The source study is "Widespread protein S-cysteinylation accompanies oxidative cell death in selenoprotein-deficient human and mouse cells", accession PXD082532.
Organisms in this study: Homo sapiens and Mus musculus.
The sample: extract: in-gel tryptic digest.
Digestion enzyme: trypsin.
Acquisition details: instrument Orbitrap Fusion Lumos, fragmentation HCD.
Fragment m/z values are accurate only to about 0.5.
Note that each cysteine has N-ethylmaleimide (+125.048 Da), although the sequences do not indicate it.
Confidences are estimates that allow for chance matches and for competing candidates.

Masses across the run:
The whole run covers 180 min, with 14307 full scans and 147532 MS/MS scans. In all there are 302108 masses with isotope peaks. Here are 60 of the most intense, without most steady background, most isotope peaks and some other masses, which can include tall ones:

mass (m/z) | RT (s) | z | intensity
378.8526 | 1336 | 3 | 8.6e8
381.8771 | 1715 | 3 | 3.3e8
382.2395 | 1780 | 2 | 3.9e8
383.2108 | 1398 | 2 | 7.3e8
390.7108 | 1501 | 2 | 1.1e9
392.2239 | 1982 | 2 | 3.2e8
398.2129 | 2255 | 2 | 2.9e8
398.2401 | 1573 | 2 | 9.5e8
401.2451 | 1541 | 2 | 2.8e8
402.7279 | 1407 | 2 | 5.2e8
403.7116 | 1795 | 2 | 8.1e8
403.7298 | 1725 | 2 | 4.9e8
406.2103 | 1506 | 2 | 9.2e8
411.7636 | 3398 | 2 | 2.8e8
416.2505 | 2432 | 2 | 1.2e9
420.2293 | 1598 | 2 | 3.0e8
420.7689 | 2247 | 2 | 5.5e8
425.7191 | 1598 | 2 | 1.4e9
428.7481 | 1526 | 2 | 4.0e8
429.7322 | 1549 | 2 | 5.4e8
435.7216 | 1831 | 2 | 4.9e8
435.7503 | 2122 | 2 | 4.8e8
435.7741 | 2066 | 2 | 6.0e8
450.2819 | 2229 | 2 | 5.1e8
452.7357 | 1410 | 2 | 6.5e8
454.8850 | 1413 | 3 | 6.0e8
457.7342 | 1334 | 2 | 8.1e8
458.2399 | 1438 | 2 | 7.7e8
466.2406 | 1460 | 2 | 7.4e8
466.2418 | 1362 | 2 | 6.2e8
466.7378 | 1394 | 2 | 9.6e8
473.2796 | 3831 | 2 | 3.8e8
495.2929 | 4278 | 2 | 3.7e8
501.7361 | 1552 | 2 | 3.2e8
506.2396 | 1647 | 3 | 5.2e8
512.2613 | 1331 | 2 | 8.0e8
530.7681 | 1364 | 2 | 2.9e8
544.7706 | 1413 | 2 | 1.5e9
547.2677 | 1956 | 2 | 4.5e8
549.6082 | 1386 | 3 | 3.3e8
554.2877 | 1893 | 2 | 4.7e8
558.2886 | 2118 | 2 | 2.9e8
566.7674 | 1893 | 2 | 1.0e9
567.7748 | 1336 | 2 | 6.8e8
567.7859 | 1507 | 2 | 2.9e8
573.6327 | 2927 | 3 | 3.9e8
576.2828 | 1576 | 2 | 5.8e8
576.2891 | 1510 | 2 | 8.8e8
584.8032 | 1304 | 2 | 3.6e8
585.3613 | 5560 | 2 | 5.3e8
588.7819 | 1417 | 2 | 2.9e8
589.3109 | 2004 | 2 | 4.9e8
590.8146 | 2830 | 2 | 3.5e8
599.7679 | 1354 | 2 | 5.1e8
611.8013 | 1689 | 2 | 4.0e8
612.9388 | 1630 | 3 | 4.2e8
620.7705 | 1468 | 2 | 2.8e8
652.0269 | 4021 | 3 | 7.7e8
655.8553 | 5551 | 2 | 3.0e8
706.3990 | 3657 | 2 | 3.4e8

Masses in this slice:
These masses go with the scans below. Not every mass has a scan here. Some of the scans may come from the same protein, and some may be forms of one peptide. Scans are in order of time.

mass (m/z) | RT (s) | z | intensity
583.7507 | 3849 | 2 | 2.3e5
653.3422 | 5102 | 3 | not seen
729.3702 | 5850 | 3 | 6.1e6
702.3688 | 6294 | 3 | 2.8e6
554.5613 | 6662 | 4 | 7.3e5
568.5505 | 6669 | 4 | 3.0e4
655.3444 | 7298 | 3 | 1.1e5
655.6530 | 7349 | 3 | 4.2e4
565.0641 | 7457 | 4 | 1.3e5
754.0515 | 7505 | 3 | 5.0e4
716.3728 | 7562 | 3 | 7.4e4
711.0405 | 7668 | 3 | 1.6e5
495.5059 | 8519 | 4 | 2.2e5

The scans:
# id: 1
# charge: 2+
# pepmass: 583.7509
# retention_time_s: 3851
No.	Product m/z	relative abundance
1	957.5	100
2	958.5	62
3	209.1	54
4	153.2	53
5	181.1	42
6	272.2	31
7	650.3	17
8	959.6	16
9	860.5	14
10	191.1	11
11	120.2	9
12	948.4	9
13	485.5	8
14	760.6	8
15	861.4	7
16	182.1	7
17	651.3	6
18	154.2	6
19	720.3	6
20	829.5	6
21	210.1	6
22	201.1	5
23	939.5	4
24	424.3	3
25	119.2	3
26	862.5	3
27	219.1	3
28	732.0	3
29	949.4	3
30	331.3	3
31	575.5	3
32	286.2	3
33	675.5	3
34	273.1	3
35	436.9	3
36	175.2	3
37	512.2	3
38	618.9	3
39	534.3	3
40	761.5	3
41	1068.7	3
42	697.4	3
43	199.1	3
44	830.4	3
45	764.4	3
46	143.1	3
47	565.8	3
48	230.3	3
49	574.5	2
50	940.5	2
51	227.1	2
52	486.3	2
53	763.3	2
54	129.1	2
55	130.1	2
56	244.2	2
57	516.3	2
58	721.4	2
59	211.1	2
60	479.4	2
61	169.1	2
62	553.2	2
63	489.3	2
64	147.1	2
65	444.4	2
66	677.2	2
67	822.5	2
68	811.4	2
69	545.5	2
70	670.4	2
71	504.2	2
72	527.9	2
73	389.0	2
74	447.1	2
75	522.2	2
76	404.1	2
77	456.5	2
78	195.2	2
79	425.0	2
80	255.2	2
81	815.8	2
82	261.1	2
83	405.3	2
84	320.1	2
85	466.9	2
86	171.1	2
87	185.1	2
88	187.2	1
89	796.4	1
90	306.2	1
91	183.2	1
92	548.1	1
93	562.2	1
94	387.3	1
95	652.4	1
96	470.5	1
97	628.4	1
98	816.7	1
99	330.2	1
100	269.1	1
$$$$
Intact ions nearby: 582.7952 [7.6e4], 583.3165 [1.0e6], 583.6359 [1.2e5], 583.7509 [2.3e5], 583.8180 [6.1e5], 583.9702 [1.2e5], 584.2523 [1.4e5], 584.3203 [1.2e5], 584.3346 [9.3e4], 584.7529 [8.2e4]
Interpretation: AFCGFEDPR [very likely]
Fragment assignments:
175.2 → y(1)
272.2 → y(2)
516.3 → y(4)
720.3 → y(6)
948.4 → y(7)
219.1 → b(2)
201.1 → b(2)-H2O
191.1 → a(2)
120.2 → immonium F
721.4 → y(6) M+1
949.4 → y(7) M+1

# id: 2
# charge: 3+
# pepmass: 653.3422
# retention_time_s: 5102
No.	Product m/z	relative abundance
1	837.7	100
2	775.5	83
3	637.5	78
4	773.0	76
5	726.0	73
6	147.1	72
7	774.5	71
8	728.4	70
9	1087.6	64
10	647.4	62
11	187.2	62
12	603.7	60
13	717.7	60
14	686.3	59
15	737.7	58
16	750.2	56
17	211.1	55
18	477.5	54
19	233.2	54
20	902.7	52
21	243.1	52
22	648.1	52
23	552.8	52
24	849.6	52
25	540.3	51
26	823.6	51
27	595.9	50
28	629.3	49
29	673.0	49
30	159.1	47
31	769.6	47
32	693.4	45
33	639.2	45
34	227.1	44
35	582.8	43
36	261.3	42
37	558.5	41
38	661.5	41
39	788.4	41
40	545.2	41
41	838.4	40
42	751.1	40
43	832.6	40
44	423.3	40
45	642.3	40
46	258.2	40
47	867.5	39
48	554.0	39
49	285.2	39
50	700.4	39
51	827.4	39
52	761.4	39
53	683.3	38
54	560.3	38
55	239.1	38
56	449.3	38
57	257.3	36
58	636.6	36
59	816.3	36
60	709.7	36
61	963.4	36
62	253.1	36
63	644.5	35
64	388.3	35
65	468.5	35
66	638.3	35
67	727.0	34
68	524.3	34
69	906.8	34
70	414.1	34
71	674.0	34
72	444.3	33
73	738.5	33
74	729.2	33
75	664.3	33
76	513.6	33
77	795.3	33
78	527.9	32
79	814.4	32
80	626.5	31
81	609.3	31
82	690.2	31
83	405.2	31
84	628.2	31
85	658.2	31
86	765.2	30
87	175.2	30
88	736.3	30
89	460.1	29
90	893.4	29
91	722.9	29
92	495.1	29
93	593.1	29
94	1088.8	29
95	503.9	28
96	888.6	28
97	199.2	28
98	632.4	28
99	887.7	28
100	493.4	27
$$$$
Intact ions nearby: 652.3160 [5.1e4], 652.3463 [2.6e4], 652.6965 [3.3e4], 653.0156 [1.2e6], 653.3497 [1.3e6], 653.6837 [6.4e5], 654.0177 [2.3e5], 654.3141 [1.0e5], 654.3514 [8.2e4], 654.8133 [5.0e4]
Interpretation: (+42.01)-LEEAEKEAELHLTYLK [likely]
Fragment assignments:
147.1 → y(1)
423.3 → y(3)
524.3 → y(4)
637.5 → y(5)
774.5 → y(6)
887.7 → y(7)
1087.6 → y(9)
673.0 → y(11) 2+
737.7 → y(12) 2+
773.0 → y(13) 2+
837.7 → y(14) 2+
285.2 → b(2)
414.1 → b(3)
593.1 → b(10) 2+
661.5 → b(11) 2+
906.8 → b(15) 2+
893.4 → y(15)-H2O 2+ or y(15)-NH3 2+
1088.8 → y(9) M+1

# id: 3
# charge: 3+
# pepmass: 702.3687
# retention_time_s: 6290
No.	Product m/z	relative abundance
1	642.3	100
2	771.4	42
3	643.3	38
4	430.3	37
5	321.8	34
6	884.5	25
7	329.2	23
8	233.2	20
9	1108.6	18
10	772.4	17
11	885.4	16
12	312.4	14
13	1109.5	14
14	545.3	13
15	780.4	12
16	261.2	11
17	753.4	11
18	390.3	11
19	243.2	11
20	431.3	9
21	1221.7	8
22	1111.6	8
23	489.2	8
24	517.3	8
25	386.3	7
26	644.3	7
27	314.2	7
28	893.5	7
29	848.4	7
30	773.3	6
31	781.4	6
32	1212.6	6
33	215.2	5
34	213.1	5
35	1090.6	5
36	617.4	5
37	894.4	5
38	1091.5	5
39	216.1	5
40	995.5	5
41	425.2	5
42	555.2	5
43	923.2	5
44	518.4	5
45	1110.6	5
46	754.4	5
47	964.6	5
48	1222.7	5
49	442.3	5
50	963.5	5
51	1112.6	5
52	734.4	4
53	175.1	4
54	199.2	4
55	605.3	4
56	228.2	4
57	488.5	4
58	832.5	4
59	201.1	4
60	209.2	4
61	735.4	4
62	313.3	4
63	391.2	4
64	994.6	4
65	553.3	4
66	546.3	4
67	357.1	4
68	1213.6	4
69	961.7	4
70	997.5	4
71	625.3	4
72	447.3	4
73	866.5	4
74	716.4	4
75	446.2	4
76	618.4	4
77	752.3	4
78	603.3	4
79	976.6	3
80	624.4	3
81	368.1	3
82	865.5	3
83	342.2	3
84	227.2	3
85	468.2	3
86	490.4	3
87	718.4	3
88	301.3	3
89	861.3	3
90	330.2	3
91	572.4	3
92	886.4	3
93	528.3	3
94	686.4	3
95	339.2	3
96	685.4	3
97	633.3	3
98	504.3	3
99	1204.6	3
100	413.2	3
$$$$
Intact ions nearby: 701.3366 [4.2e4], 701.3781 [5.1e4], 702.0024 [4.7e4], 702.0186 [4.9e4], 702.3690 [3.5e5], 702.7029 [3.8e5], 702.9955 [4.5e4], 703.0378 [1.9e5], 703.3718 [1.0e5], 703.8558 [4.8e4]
Interpretation: FLEVQYLTGGLIEPDTPGR [near certain]
Fragment assignments:
175.1 → y(1)
329.2 → y(3)
430.3 → y(4)
545.3 → y(5)
642.3 → y(6)
321.8 → y(6) 2+
771.4 → y(7)
884.5 → y(8)
997.5 → y(9)
1111.6 → y(11)
1212.6 → y(12)
261.2 → b(2)
390.3 → b(3)
489.2 → b(4)
617.4 → b(5)
780.4 → b(6)
893.5 → b(7)
994.6 → b(8)
1108.6 → b(10)
1221.7 → b(11)
215.2 → y(2)-NH3
413.2 → y(4)-NH3
625.3 → y(6)-NH3
753.4 → y(7)-H2O
866.5 → y(8)-H2O
243.2 → b(2)-H2O
976.6 → b(8)-H2O
233.2 → a(2)
431.3 → y(4) M+1
490.4 → b(4) M+1
546.3 → y(5) M+1
643.3 → y(6) M+1
772.4 → y(7) M+1
781.4 → b(6) M+1
885.4 → y(8) M+1
1109.5 → b(10) M+1
1112.6 → y(11) M+1
1213.6 → y(12) M+1
1222.7 → b(11) M+1

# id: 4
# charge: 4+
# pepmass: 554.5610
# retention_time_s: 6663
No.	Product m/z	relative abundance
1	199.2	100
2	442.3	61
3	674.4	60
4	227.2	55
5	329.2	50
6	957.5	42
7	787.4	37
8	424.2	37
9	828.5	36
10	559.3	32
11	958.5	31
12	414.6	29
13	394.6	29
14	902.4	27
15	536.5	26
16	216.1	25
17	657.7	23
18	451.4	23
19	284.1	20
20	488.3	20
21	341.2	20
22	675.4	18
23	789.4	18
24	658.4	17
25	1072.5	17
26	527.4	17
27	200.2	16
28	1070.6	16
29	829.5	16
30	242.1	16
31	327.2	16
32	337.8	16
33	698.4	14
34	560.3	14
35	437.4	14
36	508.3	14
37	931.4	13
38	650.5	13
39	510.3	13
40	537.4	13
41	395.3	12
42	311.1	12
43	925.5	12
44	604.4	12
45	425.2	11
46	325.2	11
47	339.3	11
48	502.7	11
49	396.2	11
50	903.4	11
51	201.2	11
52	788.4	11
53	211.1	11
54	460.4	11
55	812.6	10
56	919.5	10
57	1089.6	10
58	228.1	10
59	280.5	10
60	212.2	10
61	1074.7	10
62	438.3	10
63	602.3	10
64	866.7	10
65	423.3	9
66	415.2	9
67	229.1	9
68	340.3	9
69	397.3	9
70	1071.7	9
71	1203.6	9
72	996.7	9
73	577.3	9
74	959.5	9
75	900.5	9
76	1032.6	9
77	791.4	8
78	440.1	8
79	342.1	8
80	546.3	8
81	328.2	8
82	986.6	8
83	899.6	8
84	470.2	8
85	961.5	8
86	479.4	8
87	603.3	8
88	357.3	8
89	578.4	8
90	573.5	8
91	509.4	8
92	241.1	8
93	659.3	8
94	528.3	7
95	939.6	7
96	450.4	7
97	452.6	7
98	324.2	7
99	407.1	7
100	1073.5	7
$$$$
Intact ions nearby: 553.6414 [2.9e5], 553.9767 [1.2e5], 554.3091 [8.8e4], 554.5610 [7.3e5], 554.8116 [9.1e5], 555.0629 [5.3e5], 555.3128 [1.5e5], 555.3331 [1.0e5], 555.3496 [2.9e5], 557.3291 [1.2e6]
Interpretation: LLQELSHPNIIGLLDAFGHK [near certain]
Fragment assignments:
284.1 → y(2)
341.2 → y(3)
488.3 → y(4)
559.3 → y(5)
674.4 → y(6)
337.8 → y(6) 2+
787.4 → y(7)
900.5 → y(8)
957.5 → y(9)
479.4 → y(9) 2+
1070.6 → y(10)
866.7 → y(16) 2+
227.2 → b(2)
1032.6 → b(9)
573.5 → b(10) 2+
658.4 → b(12) 2+
324.2 → y(3)-NH3
939.6 → y(9)-H2O
199.2 → a(2)
327.2 → a(3)
560.3 → y(5) M+1
675.4 → y(6) M+1
788.4 → y(7) M+1
958.5 → y(9) M+1
1071.7 → y(10) M+1

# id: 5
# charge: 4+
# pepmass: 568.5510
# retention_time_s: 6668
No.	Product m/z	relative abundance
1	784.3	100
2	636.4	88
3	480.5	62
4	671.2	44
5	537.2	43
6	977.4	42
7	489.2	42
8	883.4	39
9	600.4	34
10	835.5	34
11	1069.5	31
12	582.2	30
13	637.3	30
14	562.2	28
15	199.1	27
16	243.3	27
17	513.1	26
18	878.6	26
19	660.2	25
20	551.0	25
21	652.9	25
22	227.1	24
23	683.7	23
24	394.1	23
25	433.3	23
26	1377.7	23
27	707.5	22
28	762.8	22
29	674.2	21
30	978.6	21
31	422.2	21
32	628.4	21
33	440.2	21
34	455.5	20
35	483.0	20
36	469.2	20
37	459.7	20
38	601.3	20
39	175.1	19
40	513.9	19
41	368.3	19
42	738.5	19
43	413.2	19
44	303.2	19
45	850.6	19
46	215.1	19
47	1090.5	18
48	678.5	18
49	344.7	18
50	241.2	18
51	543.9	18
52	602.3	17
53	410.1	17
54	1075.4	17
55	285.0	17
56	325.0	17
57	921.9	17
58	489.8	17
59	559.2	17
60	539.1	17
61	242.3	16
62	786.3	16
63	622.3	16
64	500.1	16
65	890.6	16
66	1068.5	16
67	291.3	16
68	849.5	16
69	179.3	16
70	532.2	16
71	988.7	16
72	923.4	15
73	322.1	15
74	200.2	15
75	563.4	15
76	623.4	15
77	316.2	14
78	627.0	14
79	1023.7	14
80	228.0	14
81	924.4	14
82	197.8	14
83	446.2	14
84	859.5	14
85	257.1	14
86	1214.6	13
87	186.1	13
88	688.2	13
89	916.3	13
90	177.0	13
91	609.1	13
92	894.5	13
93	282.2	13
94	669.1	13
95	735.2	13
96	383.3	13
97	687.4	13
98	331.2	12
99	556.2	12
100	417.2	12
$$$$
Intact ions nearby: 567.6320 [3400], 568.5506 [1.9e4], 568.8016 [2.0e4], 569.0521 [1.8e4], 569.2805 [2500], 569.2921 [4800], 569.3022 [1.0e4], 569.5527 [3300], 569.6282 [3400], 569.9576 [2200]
Interpretation: CHFSALVANIIQNVPVHQR [near certain]
Fragment assignments:
175.1 → y(1)
303.2 → y(2)
440.2 → y(3)
539.1 → y(4)
636.4 → y(5)
735.2 → y(6)
849.5 → y(7)
977.4 → y(8)
489.2 → y(8) 2+
1090.5 → y(9)
513.1 → b(3)
257.1 → b(3) 2+
600.4 → b(4)
671.2 → b(5)
784.3 → b(6)
883.4 → b(7)
1068.5 → b(9)
422.2 → y(3)-H2O
582.2 → b(4)-H2O or b(10)-H2O 2+
637.3 → y(5) M+1
978.6 → y(8) M+1

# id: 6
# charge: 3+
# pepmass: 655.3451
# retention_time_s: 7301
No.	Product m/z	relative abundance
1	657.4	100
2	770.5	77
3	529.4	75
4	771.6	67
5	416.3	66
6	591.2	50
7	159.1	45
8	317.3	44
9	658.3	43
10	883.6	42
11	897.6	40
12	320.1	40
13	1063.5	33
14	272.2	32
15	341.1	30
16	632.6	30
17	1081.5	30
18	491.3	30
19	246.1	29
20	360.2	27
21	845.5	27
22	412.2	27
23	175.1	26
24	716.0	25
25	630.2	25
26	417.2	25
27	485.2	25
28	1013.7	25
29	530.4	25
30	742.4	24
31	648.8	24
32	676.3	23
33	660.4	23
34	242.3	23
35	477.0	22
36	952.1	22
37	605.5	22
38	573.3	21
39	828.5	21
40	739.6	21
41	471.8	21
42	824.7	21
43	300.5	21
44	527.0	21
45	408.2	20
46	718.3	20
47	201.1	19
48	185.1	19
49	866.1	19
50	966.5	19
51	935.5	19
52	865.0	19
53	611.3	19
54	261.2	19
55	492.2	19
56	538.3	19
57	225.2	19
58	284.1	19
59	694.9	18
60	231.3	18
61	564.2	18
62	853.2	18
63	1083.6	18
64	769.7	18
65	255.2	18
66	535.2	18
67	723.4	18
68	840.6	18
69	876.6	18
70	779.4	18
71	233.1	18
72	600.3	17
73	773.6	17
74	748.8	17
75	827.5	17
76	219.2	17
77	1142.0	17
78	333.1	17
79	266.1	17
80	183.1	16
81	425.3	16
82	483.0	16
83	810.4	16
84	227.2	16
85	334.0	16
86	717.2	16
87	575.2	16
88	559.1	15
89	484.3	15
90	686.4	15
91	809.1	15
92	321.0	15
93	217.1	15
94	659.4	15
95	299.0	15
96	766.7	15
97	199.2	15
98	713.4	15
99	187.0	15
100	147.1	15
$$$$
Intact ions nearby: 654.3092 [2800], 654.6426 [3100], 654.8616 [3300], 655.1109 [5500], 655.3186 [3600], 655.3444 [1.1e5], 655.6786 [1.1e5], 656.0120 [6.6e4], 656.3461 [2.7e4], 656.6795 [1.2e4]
Interpretation: TTMAGLTM(+15.99)EELIQLVAAR [very likely] / TTM(+15.99)AGLTMEELIQLVAAR [long shot]
Fragment assignments, assuming the first:
175.1 → y(1)
246.1 → y(2)
317.3 → y(3)
159.1 → y(3) 2+
416.3 → y(4)
529.4 → y(5)
657.4 → y(6)
770.5 → y(7)
883.6 → y(8)
575.2 → b(6)
676.3 → b(7)
477.0 → b(9) 2+
1081.5 → b(10)
718.3 → b(13) 2+
824.7 → b(15) 2+
185.1 → b(2)-H2O
417.2 → y(4) M+1
530.4 → y(5) M+1
658.3 → y(6) M+1

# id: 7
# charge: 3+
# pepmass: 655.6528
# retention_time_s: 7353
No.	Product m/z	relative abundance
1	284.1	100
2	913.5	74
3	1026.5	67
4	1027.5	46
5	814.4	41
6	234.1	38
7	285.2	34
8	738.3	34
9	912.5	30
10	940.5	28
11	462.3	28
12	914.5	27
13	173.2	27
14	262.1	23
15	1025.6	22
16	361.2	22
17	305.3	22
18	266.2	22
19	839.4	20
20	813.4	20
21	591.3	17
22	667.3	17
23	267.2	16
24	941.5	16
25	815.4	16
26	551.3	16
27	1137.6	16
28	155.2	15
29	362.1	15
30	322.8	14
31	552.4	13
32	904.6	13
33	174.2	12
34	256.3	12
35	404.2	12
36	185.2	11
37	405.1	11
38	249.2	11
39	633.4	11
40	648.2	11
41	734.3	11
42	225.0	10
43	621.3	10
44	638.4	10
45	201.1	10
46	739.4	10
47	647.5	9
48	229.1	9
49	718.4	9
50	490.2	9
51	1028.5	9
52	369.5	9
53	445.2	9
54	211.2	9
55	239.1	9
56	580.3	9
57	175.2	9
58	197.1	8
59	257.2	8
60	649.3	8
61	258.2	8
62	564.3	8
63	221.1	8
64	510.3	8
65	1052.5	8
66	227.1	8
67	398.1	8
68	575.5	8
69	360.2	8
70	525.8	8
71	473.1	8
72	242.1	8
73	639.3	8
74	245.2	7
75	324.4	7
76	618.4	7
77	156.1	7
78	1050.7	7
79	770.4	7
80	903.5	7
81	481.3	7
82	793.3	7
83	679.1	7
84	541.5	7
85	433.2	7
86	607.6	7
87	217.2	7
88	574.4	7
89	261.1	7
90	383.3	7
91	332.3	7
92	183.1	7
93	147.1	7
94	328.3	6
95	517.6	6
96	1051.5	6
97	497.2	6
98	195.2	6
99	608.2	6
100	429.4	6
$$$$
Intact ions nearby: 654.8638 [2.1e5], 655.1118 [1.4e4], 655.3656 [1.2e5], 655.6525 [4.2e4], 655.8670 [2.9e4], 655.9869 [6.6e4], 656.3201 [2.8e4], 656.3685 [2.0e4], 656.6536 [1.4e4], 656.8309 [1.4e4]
Interpretation: NFVEMLYQTTFELSSR [near certain]
Fragment assignments:
462.3 → y(4)
591.3 → y(5)
738.3 → y(6)
839.4 → y(7)
940.5 → y(8)
361.2 → b(3)
490.2 → b(4)
621.3 → b(5)
734.3 → b(6)
1025.6 → b(8)
234.1 → a(2)
262.1 → y(2) or b(2)
739.4 → y(6) M+1
941.5 → y(8) M+1

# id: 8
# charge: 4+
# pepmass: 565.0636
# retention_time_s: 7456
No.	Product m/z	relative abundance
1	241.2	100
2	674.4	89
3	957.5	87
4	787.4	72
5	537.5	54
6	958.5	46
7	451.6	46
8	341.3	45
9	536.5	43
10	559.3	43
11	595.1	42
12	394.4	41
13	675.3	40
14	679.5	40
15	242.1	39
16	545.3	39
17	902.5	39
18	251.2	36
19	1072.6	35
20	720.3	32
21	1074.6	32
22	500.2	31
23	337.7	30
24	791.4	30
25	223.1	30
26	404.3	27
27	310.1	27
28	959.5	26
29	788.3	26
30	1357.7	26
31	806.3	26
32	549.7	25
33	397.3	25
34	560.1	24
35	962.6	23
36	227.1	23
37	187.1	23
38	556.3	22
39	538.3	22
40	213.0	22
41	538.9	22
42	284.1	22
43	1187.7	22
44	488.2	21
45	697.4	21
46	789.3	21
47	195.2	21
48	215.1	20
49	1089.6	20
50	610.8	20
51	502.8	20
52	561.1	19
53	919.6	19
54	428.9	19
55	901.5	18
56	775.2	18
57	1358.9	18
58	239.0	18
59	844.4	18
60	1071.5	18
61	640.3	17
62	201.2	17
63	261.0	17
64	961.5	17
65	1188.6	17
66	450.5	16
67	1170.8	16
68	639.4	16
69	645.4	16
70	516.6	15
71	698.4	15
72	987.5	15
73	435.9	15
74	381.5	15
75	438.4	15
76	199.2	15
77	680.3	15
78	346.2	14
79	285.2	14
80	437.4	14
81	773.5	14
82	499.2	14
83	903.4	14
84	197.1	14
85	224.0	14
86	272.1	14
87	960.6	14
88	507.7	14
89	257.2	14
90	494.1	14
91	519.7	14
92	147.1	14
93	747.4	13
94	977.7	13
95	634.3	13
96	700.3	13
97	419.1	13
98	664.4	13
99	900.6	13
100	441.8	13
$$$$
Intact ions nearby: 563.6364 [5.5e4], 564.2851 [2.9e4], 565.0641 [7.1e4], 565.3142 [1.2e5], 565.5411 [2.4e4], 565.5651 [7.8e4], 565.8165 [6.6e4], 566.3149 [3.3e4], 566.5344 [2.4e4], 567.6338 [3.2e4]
Interpretation: unidentified

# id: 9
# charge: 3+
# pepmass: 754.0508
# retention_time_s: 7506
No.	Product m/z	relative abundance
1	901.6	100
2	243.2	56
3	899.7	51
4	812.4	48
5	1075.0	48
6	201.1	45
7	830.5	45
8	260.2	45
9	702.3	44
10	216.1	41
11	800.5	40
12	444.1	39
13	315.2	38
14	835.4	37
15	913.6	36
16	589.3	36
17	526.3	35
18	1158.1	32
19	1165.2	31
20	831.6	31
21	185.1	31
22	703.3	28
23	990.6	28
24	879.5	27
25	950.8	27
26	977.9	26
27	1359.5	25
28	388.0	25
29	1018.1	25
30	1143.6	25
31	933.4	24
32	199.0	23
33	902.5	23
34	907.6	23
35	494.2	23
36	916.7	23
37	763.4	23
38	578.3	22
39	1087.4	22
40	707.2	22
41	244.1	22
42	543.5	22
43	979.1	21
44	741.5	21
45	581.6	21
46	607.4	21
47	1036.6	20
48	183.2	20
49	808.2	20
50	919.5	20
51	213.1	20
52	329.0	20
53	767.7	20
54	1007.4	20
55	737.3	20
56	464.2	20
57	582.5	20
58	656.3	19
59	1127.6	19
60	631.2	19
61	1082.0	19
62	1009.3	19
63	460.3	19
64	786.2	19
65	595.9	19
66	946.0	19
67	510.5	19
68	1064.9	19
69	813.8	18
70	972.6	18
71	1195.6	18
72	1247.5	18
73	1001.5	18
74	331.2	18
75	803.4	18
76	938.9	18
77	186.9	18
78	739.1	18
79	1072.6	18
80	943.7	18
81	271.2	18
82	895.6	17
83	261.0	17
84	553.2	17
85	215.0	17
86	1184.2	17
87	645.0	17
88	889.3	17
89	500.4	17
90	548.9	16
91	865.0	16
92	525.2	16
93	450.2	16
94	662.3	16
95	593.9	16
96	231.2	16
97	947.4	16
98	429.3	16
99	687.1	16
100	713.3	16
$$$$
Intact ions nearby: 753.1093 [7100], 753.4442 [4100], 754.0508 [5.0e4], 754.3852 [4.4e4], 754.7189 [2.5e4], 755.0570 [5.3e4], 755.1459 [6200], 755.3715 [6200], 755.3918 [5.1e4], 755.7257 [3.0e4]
Interpretation: NEAEVINMSEELAQLESILK [near certain]
Fragment assignments:
260.2 → y(2)
460.3 → y(4)
589.3 → y(5)
702.3 → y(6)
830.5 → y(7)
901.6 → y(8)
1143.6 → y(10)
1009.3 → y(18) 2+
315.2 → b(3)
444.1 → b(4)
656.3 → b(6)
525.2 → b(5)-H2O
216.1 → a(2)
1359.5 → b(12) or y(12)
831.6 → y(7) M+1
902.5 → y(8) M+1

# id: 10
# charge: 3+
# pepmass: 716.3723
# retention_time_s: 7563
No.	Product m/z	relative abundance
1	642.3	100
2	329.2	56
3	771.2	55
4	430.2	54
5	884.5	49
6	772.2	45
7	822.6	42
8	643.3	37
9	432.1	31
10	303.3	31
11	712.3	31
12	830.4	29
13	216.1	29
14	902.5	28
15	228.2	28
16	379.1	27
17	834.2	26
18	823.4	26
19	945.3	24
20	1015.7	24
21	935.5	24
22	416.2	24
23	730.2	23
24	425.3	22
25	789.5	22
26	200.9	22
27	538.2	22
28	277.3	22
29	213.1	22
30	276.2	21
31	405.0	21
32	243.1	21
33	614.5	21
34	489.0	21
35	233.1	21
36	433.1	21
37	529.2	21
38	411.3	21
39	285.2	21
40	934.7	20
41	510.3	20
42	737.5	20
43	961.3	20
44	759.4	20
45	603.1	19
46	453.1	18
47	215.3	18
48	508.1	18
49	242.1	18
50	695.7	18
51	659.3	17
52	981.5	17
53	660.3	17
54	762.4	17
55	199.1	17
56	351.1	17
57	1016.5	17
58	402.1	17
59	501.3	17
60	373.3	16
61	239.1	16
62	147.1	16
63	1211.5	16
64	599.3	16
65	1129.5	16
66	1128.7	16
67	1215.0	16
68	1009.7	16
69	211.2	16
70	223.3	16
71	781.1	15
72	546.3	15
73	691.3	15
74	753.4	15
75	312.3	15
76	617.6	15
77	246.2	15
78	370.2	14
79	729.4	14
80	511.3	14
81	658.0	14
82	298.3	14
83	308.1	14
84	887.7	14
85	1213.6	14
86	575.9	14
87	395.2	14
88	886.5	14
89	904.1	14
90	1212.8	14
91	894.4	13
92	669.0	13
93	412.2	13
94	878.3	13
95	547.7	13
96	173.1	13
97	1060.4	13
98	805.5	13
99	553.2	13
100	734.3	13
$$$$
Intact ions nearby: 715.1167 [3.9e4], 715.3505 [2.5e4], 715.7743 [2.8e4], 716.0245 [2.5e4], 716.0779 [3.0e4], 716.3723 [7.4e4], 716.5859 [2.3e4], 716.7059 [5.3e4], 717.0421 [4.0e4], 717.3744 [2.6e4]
Against scan 3, this peptide measures about 42.01 Da heavier. Recurring here: scan 3's y(3), y(4), y(6), y(7) and y(8). Moved by the same mass: that scan's b(2) to 303.3, b(3) to 432.1, b(5) to 659.3, b(6) to 822.6, b(7) to 935.5.
Interpretation: (+42.01)-FLEVQYLTGGLIEPDTPGR [likely]
Fragment assignments:
329.2 → y(3)
430.2 → y(4)
642.3 → y(6)
771.2 → y(7)
884.5 → y(8)
303.3 → b(2)
432.1 → b(3)
659.3 → b(5)
822.6 → b(6)
935.5 → b(7)
575.9 → b(10) 2+
285.2 → b(2)-H2O
753.4 → b(13) 2+ or y(7)-H2O
643.3 → y(6) M+1
823.4 → b(6) M+1

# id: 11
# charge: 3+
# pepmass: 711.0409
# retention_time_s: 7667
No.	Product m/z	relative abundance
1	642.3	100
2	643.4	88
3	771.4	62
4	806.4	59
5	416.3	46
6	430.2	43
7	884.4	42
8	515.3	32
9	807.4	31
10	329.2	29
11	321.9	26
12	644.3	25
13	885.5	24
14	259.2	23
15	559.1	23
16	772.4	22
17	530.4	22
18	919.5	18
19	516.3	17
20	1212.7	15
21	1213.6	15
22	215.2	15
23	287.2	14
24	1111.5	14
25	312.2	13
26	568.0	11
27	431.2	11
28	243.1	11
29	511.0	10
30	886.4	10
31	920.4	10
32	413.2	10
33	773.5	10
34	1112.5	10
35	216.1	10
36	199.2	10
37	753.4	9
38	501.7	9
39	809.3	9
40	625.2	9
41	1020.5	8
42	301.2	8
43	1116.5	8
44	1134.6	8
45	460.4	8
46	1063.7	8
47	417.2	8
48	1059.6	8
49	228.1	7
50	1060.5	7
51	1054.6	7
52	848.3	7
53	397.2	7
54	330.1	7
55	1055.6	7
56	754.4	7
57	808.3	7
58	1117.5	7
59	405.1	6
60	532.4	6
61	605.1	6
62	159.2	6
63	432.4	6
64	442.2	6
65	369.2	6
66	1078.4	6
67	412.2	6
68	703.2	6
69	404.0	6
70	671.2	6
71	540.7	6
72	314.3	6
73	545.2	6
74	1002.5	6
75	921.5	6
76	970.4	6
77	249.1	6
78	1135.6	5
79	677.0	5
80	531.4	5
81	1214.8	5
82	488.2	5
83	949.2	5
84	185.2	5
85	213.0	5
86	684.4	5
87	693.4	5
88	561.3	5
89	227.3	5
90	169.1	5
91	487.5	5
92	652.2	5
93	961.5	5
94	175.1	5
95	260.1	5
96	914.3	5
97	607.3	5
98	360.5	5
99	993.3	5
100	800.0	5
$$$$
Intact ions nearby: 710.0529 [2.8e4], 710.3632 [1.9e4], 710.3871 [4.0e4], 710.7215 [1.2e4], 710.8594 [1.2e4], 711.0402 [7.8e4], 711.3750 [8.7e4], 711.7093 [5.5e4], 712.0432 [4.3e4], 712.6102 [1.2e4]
Relative to scan 3, this peptide measures about 26.02 Da heavier. The peaks in common include that scan's y(4), y(5), y(6), y(6) 2+, y(7), y(8), y(11) and y(12). Moved by the same mass: that scan's b(2) to 287.2, b(3) to 416.3, b(4) to 515.3, b(6) to 806.4, b(7) to 919.5.
Interpretation: (+26.02)-FLEVQYLTGGLIEPDTPGR [likely]
Fragment assignments:
175.1 → y(1)
329.2 → y(3)
430.2 → y(4)
545.2 → y(5)
642.3 → y(6)
321.9 → y(6) 2+
771.4 → y(7)
884.4 → y(8)
1054.6 → y(10)
1111.5 → y(11)
1212.7 → y(12)
809.3 → y(15) 2+
287.2 → b(2)
416.3 → b(3)
515.3 → b(4)
806.4 → b(6)
919.5 → b(7)
460.4 → b(7) 2+
1020.5 → b(8)
511.0 → b(8) 2+
1134.6 → b(10)
568.0 → b(10) 2+
215.2 → y(2)-NH3
312.2 → y(3)-NH3
412.2 → y(4)-H2O
413.2 → y(4)-NH3
753.4 → y(7)-H2O
1002.5 → b(8)-H2O
1059.6 → b(9)-H2O
530.4 → b(9)-H2O 2+
259.2 → a(2)
625.2 → y(6)-NH3 or b(5)-H2O
417.2 → b(3) M+1
431.2 → y(4) M+1
772.4 → y(7) M+1
807.4 → b(6) M+1
885.5 → y(8) M+1
920.4 → b(7) M+1
1112.5 → y(11) M+1
1135.6 → b(10) M+1

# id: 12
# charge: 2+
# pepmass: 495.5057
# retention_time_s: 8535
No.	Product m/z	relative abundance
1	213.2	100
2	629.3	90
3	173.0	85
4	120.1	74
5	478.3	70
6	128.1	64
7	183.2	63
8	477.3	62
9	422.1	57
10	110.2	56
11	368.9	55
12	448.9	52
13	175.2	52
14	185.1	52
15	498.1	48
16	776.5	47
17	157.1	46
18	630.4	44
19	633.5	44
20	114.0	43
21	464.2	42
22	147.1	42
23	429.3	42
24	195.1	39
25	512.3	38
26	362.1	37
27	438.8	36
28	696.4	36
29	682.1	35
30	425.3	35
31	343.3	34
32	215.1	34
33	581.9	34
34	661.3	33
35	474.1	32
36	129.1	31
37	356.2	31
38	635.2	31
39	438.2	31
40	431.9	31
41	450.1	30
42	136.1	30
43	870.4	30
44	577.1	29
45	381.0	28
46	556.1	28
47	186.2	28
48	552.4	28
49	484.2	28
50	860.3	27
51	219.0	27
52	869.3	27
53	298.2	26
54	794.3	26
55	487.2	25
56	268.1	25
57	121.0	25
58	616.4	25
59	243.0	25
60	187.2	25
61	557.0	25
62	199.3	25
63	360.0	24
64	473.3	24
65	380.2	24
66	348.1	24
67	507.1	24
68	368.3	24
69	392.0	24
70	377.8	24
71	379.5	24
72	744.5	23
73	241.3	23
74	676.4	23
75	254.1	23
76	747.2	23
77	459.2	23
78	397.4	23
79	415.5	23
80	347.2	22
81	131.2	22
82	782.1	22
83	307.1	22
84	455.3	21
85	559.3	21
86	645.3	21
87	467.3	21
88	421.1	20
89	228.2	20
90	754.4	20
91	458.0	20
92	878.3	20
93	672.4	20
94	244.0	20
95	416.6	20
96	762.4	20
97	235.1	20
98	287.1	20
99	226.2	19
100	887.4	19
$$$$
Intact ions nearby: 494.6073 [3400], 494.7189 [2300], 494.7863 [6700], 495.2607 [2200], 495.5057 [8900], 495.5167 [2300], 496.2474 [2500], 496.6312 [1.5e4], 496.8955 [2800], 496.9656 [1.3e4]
Interpretation: unassigned

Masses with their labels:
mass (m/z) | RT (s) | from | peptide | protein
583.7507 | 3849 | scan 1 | AFCGFEDPR | PLEC
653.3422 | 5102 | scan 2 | (+42.01)-LEEAEKEAELHLTYLK (uncertain) | RNF214, if the peptide is right
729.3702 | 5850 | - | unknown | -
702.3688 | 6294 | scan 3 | FLEVQYLTGGLIEPDTPGR | PLEC
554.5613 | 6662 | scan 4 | LLQELSHPNIIGLLDAFGHK | CDK7
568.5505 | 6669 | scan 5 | CHFSALVANIIQNVPVHQR | FRYL
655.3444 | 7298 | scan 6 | TTMAGLTM(+15.99)EELIQLVAAR (site uncertain) | RNF214
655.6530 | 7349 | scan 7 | NFVEMLYQTTFELSSR | FRYL
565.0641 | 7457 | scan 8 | unknown | -
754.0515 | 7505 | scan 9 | NEAEVINMSEELAQLESILK | FRYL
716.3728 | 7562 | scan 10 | (+42.01)-FLEVQYLTGGLIEPDTPGR (uncertain) | PLEC, if the peptide is right
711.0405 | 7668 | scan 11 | (+26.02)-FLEVQYLTGGLIEPDTPGR (uncertain) | PLEC, if the peptide is right
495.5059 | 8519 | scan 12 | unknown | -

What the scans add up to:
- Scans 1 and 3: 2 peptides of Plectin (PLEC, Q15149, Homo sapiens). These scans cover residues 4492-4500 and 4524-4542 of its 4684 residues. Scans 10 and 11 may belong here too.
- Scans 5, 7 and 9: 3 peptides of Protein furry homolog-like (FRYL, O94915, Homo sapiens). These scans cover residues 291-306, 1042-1060 and 2861-2880 of its 3013 residues.